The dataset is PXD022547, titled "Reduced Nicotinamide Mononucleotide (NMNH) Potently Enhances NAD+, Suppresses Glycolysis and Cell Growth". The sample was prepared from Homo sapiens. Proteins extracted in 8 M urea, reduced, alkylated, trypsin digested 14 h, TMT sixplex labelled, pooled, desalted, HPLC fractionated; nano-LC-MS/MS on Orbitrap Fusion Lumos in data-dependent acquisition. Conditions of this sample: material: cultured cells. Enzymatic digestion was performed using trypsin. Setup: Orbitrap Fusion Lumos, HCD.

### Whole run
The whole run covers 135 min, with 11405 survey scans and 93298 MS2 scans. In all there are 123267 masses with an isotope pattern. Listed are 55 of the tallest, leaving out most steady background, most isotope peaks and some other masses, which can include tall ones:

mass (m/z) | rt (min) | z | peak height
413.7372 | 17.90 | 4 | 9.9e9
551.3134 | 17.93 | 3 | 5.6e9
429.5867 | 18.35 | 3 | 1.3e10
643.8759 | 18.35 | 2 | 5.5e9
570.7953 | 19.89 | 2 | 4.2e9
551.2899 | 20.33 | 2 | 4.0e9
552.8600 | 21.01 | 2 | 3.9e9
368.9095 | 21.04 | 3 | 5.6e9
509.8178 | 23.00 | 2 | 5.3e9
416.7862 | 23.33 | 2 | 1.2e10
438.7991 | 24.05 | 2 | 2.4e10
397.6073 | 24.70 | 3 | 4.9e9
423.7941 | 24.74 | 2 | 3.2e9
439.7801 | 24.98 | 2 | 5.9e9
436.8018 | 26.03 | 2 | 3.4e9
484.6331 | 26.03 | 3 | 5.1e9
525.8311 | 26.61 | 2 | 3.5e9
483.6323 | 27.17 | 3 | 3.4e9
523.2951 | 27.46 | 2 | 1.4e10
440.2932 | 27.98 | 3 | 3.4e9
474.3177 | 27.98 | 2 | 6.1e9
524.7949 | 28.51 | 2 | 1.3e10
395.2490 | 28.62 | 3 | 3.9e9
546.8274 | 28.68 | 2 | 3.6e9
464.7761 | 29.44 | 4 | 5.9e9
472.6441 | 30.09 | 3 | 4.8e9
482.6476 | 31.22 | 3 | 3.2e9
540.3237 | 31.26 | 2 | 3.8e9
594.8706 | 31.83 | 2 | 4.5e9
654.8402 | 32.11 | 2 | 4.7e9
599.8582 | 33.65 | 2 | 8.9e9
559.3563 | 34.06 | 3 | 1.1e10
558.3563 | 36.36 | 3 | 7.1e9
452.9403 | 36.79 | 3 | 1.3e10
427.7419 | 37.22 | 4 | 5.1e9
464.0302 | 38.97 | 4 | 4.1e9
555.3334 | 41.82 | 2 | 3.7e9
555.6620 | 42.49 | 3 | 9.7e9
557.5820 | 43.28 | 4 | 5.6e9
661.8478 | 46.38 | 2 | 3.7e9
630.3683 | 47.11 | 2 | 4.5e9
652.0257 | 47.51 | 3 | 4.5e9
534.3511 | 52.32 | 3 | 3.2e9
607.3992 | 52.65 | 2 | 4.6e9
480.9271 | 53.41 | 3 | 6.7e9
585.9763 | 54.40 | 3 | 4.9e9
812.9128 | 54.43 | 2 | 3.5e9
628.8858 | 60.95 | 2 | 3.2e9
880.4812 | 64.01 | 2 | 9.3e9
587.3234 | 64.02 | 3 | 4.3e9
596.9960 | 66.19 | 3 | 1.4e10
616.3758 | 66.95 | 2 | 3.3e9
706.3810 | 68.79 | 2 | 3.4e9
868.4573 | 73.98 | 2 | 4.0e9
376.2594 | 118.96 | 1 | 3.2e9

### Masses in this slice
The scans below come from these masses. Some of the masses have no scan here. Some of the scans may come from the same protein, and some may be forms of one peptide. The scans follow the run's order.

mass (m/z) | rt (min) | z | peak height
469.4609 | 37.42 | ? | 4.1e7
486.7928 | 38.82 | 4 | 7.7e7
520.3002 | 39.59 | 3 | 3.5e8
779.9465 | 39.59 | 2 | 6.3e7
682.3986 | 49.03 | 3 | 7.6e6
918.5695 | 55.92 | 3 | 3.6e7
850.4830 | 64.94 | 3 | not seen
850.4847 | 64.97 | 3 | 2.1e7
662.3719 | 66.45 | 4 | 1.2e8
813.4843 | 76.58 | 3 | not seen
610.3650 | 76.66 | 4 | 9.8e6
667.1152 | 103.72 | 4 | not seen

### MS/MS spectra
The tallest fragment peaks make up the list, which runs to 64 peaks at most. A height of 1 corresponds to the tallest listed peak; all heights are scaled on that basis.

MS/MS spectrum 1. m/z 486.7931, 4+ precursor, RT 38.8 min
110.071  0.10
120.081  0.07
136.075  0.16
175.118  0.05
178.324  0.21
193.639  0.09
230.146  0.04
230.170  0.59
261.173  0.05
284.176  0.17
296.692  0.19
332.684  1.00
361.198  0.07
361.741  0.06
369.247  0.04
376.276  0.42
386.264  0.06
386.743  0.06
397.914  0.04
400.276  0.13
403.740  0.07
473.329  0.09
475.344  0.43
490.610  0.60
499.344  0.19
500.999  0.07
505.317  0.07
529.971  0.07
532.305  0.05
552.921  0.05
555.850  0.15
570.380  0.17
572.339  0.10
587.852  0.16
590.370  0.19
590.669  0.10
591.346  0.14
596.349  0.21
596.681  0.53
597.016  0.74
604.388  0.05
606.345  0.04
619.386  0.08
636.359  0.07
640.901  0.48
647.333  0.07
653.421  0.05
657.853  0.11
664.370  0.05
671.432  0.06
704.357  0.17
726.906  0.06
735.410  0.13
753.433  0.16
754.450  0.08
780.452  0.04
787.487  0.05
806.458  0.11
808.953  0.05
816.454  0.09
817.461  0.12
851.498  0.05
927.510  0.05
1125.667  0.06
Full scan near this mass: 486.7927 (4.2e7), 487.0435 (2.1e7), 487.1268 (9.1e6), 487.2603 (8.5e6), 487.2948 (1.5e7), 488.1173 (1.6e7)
Assignment: [+229.1629]-RYDGLK[+229.1629]YDVK[+229.1629]
Confidence in the match: almost certain
Alternatives: -
Peak assignments:
imm. Y	136.075
b1^2	193.639
whole tag	230.170
b3^2	332.684
b4^2	361.198
y1	376.276
b6^3	397.914
y2	475.344
b8^3	490.610
b2-NH3	532.305
y5^2	555.850
b6-NH3^2	587.852
y3	590.370
K[+229.1629]YD internal	636.359
y7^2	640.901
b3-NH3	647.333
b4-NH3	704.357
b8^2	735.410
y4	753.433
b5-H2O	816.454

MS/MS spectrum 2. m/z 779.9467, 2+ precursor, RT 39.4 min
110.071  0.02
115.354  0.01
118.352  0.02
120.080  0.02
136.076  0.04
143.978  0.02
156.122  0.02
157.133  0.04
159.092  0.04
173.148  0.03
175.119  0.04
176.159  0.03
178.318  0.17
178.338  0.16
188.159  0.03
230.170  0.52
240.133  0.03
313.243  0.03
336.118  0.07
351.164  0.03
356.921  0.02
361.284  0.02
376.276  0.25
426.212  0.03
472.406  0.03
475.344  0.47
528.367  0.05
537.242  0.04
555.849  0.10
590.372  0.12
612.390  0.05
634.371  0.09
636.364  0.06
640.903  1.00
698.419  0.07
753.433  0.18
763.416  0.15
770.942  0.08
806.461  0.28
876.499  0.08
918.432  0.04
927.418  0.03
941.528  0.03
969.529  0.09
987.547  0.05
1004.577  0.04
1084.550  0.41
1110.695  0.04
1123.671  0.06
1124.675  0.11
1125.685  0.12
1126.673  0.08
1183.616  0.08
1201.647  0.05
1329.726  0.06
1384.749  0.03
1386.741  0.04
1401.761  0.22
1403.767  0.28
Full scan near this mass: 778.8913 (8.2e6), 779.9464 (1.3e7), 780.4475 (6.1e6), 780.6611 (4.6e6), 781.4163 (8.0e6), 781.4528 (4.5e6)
Relative to scan 1, this peptide measures about 385.26 Da lighter. Recurring here: that scan's y1, y2, y3, y4, y5^2 and y7^2.
Assignment: YDGLK[+229.1629]YDVK[+229.1629]
Confidence in the match: almost certain
Alternatives: -
Peak assignments:
imm. Y	136.076
whole tag	230.170
b3	336.118
y1	376.276
y2	475.344
GLK[+229.1629] internal	528.367
y5^2	555.849
y3	590.372
y6^2	612.390
y7^2	640.903
y8^2	698.419
y4	753.433
parent-H2O^2	770.942
b5	806.461
a6	941.528
b6	969.529
b7	1084.550
y5	1110.695
b8	1183.616

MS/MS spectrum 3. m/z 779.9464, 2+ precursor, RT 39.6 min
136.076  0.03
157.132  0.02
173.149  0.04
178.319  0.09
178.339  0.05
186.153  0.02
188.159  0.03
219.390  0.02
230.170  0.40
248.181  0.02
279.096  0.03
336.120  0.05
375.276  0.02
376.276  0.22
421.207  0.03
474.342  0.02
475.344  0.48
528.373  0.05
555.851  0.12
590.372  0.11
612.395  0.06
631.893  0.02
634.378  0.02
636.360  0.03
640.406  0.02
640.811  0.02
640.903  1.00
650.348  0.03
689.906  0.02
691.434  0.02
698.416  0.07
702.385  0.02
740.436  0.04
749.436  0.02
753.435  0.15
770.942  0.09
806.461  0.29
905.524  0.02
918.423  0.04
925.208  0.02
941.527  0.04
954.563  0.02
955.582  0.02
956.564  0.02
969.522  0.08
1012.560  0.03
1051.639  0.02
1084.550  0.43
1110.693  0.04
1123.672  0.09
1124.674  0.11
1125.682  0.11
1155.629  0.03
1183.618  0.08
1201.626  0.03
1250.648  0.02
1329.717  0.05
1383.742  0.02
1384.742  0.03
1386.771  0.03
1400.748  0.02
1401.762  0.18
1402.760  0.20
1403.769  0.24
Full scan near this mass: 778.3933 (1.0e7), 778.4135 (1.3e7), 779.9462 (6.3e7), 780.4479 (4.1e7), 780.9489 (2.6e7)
Same precursor as scan 2 and at about the same time. The peaks in common include scan 2's y2, y3, y4, y5, y5^2, y6^2, y7^2 and y8^2.
Assignment: YDGLK[+229.1629]YDVK[+229.1629]
Confidence in the match: almost certain
Alternatives: -
Peak assignments:
imm. Y	136.076
whole tag	230.170
b2	279.096
b3	336.120
y1	376.276
y2	475.344
GLK[+229.1629] internal	528.373
y5^2	555.851
y3	590.372
y6^2	612.395
y7-H2O^2	631.893
K[+229.1629]YD internal	636.360
y7^2	640.903
y8-NH3^2	689.906
GLK[+229.1629]Y internal	691.434
y8^2	698.416
LK[+229.1629]YD internal	749.436
y4	753.435
parent-H2O^2	770.942
b5	806.461
a6	941.527
b6	969.522
b7	1084.550
y5	1110.693
a8	1155.629
b8	1183.618

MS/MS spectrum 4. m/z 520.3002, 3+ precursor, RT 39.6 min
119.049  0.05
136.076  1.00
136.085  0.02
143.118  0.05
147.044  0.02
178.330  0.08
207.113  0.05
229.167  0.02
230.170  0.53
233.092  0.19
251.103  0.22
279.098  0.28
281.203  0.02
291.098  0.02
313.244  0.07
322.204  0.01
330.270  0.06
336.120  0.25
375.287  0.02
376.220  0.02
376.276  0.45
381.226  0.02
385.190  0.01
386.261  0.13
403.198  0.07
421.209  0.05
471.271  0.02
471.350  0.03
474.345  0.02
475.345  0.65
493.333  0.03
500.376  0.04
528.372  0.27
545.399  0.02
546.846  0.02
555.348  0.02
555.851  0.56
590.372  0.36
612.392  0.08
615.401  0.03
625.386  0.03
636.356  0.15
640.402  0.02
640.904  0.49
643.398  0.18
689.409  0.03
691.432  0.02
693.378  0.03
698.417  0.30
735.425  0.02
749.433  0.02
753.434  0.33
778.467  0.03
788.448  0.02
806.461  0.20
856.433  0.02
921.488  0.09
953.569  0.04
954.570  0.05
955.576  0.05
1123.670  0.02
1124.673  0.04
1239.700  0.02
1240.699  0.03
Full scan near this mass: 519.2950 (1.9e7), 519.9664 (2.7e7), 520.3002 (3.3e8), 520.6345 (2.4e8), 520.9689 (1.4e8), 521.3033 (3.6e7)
Same neutral mass as scan 2, at another charge and at about the same time. Shared peaks include scan 2's y1, y2, y3, y4, y5^2, y6^2, y7^2 and y8^2.
Assignment: YDGLK[+229.1629]YDVK[+229.1629]
Confidence in the match: almost certain
Alternatives: -
Peak assignments:
imm. Y	136.076
whole tag	230.170
a2	251.103
b2	279.098
b3	336.120
y1	376.276
LK[+229.1629] internal	471.350
y2	475.345
GLK[+229.1629] internal	528.372
y5-H2O^2	546.846
y5^2	555.851
y3	590.372
y6^2	612.392
K[+229.1629]YD internal	636.356
y7^2	640.904
DGLK[+229.1629] internal	643.398
y8-H2O^2	689.409
GLK[+229.1629]Y internal	691.432
y8^2	698.417
y4-H2O	735.425
y4	753.434
a5	778.467
b5-H2O	788.448
b5	806.461

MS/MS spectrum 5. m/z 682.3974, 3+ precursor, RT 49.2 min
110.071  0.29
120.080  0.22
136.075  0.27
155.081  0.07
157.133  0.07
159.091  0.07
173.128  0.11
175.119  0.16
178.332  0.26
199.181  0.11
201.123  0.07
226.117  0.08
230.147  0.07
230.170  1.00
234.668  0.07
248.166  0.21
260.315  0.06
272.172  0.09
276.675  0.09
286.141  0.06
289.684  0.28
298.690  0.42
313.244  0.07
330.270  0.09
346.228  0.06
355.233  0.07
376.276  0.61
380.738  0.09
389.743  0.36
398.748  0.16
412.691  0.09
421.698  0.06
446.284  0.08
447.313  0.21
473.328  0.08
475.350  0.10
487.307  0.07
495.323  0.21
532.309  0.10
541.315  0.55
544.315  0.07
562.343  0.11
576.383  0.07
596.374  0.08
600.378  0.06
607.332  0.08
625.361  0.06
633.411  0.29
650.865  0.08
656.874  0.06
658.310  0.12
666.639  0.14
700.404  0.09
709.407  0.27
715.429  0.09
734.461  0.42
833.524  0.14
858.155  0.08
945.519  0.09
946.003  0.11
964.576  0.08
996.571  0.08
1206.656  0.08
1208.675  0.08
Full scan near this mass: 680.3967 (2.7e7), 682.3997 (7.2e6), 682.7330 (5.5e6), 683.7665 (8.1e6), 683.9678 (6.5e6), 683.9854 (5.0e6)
Assignment: [+229.1629]-KHTLSIGDMVTGTVK[+229.1629]
Confidence in the match: highly likely
Alternatives: K[+229.1629]HTLSIGDMVTGTVK[+229.1629] (less likely)
The site of the modification is ambiguous.
Peak assignments (top candidate):
imm. H	110.071
LS-CO internal	173.128
LS internal	201.123
whole tag	230.170
b2^2	248.166
IGD internal	286.141
b3-H2O^2	289.684
b3^2	298.690
a1	330.270
b4-H2O^2	346.228
b4^2	355.233
y1	376.276
b5-H2O^2	389.743
b5^2	398.748
b6-H2O^2	446.284
y2	475.350
b2	495.323
b8-H2O^2	532.309
b8^2	541.315
y3	576.383
b3	596.374
y10^2	625.361
y4	633.411
y5	734.461
y6	833.524
y7	964.576

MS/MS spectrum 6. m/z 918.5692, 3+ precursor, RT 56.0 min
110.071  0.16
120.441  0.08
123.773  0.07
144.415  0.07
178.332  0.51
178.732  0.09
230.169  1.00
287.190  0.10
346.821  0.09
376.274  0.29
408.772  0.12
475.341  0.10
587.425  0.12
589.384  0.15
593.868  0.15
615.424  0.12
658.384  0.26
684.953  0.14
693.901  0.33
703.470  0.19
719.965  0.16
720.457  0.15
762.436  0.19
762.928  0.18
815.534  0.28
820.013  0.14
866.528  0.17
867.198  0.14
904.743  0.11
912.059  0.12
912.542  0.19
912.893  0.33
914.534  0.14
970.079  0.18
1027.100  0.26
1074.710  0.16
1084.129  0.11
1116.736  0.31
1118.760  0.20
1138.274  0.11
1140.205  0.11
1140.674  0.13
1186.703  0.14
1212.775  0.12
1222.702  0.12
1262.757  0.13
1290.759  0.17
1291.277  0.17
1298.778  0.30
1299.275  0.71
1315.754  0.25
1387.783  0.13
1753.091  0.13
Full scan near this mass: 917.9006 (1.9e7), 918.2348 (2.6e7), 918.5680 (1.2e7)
Assignment: none found

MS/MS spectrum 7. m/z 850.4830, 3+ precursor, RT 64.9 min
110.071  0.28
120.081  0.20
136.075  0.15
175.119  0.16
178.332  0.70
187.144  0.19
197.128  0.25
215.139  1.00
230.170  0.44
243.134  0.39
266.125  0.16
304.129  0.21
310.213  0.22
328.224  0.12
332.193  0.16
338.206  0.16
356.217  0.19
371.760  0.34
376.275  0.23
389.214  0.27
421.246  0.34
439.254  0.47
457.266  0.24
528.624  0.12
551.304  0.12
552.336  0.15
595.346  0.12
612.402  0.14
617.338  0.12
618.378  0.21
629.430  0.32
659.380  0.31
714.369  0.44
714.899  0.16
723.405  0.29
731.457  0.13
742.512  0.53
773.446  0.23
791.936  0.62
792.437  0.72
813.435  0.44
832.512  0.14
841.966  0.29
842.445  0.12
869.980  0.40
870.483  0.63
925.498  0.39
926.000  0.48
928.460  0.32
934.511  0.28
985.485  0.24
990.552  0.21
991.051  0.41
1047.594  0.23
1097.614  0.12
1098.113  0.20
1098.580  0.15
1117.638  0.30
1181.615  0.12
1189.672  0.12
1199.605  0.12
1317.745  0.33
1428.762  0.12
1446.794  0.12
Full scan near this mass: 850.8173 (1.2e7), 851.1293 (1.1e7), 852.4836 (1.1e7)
Assignment: EILTLLQGVHQGAGFQDIPK[+229.1629]R
Confidence in the match: almost certain
Alternatives: -
Peak assignments:
imm. H	110.071
imm. F	120.081
y1	175.119
a2	215.139
whole tag	230.170
b2	243.134
HQ internal	266.125
a3	328.224
b3-H2O	338.206
b3	356.217
y4^2	371.760
b4-H2O	439.254
b4	457.266
b5-H2O	552.336
y8^2	595.346
y3-NH3	612.402
y3	629.430
y10^2	659.380
y11-NH3^2	714.899
y11^2	723.405
y4	742.512
y12^2	791.936
y12^2 13C	792.437
y14^2	869.980
y14^2 13C	870.483
y15-NH3^2	925.498
y15-NH3^2 13C	926.000
y16^2	990.552
y16^2 13C	991.051
y18^2	1097.614
y18^2 13C	1098.113
y10	1317.745

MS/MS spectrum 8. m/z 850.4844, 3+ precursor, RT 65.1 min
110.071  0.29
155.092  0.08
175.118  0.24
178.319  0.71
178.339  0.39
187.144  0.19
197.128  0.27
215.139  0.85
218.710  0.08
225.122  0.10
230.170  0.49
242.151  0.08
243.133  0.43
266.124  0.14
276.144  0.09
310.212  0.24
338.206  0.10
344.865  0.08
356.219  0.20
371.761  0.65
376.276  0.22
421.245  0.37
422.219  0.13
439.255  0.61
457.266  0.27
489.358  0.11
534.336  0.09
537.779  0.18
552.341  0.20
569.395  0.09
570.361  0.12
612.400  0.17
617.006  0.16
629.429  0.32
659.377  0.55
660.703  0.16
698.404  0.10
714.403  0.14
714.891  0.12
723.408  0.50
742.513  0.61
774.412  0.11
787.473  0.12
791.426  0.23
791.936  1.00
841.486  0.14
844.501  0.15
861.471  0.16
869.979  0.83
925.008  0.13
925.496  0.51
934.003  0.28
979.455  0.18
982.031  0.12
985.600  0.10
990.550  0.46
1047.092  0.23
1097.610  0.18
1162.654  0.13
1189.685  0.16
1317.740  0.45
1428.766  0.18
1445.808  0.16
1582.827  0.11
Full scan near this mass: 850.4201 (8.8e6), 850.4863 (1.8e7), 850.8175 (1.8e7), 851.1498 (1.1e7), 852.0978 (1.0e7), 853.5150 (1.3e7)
The same precursor as scan 7 and at about the same time. The peaks in common include that scan's y4^2, y10, y10^2, y11^2, y12^2, y14^2, y16^2 and y18^2.
Assignment: EILTLLQGVHQGAGFQDIPK[+229.1629]R
Confidence in the match: almost certain
Alternatives: -
Peak assignments:
imm. H	110.071
y1	175.118
a2	215.139
b2-H2O	225.122
whole tag	230.170
LQ internal	242.151
b2	243.133
HQ internal	266.124
b3-H2O	338.206
b3	356.219
y4^2	371.761
b4-H2O	439.255
b4	457.266
b5-H2O	552.341
y3-NH3	612.400
y3	629.429
y10^2	659.377
y11-H2O^2	714.403
y11-NH3^2	714.891
y11^2	723.408
y4	742.513
b15-NH3^2	774.412
y12^2	791.936
y14-NH3^2	861.471
y14^2	869.979
y15-H2O^2	925.008
y15-NH3^2	925.496
y15^2	934.003
y16-NH3^2	982.031
y6	985.600
y16^2	990.550
y17^2	1047.092
y18^2	1097.610
y8	1189.685
y10	1317.740
y11-NH3	1428.766
y11	1445.808

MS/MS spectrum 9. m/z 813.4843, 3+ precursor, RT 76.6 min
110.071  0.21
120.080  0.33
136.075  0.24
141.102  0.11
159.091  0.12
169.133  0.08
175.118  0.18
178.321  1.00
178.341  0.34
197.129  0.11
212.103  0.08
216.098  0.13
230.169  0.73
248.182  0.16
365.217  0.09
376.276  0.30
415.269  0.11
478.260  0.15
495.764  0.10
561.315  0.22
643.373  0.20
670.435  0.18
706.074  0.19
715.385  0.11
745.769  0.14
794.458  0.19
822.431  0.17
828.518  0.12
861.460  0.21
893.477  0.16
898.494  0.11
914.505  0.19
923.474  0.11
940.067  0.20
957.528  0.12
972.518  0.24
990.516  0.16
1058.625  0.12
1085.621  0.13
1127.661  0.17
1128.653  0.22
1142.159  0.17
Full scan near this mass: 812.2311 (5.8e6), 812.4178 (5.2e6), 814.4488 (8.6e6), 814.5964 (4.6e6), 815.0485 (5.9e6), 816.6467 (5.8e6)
Assignment: [+229.1629]-TTEPGVTGLLLAVEGPAAK[+229.1629]R
Confidence in the match: highly likely
Alternatives: -
Peak assignments:
y1	175.118
whole tag	230.169
b3	561.315
b5	715.385
y6	828.518
b8	972.518
b9	1085.621
y9	1127.661

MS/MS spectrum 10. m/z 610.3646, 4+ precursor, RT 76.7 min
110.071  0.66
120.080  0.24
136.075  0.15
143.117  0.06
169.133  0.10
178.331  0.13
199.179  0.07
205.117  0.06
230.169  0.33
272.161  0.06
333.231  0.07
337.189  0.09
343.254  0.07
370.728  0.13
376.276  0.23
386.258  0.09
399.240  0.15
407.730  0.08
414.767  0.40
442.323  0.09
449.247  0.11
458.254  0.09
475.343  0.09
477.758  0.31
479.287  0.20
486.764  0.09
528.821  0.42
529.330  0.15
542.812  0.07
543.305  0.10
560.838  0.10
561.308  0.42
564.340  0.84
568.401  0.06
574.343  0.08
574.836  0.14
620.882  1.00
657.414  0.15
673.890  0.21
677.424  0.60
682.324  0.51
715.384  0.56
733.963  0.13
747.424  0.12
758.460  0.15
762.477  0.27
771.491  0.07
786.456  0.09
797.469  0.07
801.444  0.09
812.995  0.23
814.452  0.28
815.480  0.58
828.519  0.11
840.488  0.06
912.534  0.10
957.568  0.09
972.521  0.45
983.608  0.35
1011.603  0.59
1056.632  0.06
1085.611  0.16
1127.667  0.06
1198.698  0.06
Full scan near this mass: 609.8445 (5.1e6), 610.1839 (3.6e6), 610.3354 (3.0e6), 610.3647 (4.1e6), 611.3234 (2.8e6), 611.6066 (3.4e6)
Same neutral mass as scan 9, at another charge and at about the same time. Shared peaks include that scan's b3, b5, b8, b9, y6 and y9.
Assignment: [+229.1629]-TTEPGVTGLLLAVEGPAAK[+229.1629]R
Confidence in the match: almost certain
Alternatives: -
Peak assignments:
whole tag	230.169
TGL internal	272.161
y5^2	386.258
y6^2	414.767
y7^2	479.287
y8^2	528.821
b3	561.308
y9^2	564.340
y10^2	620.882
y11^2	677.424
b5	715.384
y12^2	733.963
y13^2	762.477
a6	786.456
y14^2	812.995
b6	814.452
y6	828.519
y7	957.568
b8	972.521
y8	1056.632
b9	1085.611
y9	1127.667
b10	1198.698

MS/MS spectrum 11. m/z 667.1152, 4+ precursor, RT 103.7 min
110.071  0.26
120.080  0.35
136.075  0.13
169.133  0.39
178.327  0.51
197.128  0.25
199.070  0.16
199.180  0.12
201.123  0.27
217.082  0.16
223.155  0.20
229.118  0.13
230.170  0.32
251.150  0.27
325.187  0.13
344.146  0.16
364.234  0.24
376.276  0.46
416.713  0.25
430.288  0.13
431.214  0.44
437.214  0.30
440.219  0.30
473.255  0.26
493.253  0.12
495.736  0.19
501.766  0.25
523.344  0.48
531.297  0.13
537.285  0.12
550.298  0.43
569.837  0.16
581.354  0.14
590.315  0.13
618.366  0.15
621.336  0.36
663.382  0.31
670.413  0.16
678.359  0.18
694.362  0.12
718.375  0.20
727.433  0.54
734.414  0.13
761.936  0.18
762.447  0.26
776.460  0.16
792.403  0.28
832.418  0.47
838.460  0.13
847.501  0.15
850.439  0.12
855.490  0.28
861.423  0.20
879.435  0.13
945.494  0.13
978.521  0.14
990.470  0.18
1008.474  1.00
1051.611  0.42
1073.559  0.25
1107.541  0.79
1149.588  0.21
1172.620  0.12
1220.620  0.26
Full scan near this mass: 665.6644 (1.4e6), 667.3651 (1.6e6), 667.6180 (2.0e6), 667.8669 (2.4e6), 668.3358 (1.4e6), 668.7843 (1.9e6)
Assignment: [+229.1629]-LSC[+57.0215]QNLGAVLDDVPVQGFFK[+229.1629]
Confidence in the match: almost certain
Alternatives: -
Peak assignments:
imm. F	120.080
whole tag	230.170
PVQ internal	325.187
LDD internal	344.146
y1	376.276
b2	430.288
y2	523.344
b3	590.315
y3	670.413
b4	718.375
y4	727.433
b5	832.418
y5-NH3	838.460
y5	855.490
b6	945.494
y7	1051.611
b8	1073.559
b9	1172.620

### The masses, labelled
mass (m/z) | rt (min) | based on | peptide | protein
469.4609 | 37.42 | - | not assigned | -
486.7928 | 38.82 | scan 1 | [+229.1629]-RYDGLK[+229.1629]YDVK[+229.1629] | TSN
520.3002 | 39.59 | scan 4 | YDGLK[+229.1629]YDVK[+229.1629] | TSN
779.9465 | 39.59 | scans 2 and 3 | YDGLK[+229.1629]YDVK[+229.1629] | TSN
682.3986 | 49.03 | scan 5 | [+229.1629]-KHTLSIGDMVTGTVK[+229.1629] (site uncertain) | PDCD11
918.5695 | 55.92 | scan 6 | not assigned | -
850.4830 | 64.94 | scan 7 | EILTLLQGVHQGAGFQDIPK[+229.1629]R | TSN
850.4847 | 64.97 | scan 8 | EILTLLQGVHQGAGFQDIPK[+229.1629]R | TSN
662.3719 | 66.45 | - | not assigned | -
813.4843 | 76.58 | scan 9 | [+229.1629]-TTEPGVTGLLLAVEGPAAK[+229.1629]R | PDCD11
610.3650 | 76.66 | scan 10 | [+229.1629]-TTEPGVTGLLLAVEGPAAK[+229.1629]R | PDCD11
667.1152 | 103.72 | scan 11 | [+229.1629]-LSC[+57.0215]QNLGAVLDDVPVQGFFK[+229.1629] | PDCD11

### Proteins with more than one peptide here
- Scans 1, 2, 3, 4, 7 and 8: 3 peptides of Translin (TSN, Q15631). These scans cover residues 37-57 and 194-203 of its 228 residues.
- Scans 5, 9, 10 and 11: 3 peptides of Protein RRP5 homolog (PDCD11, Q14690). These scans cover residues 359-378, 982-1001 and 1030-1044 of its 1871 residues.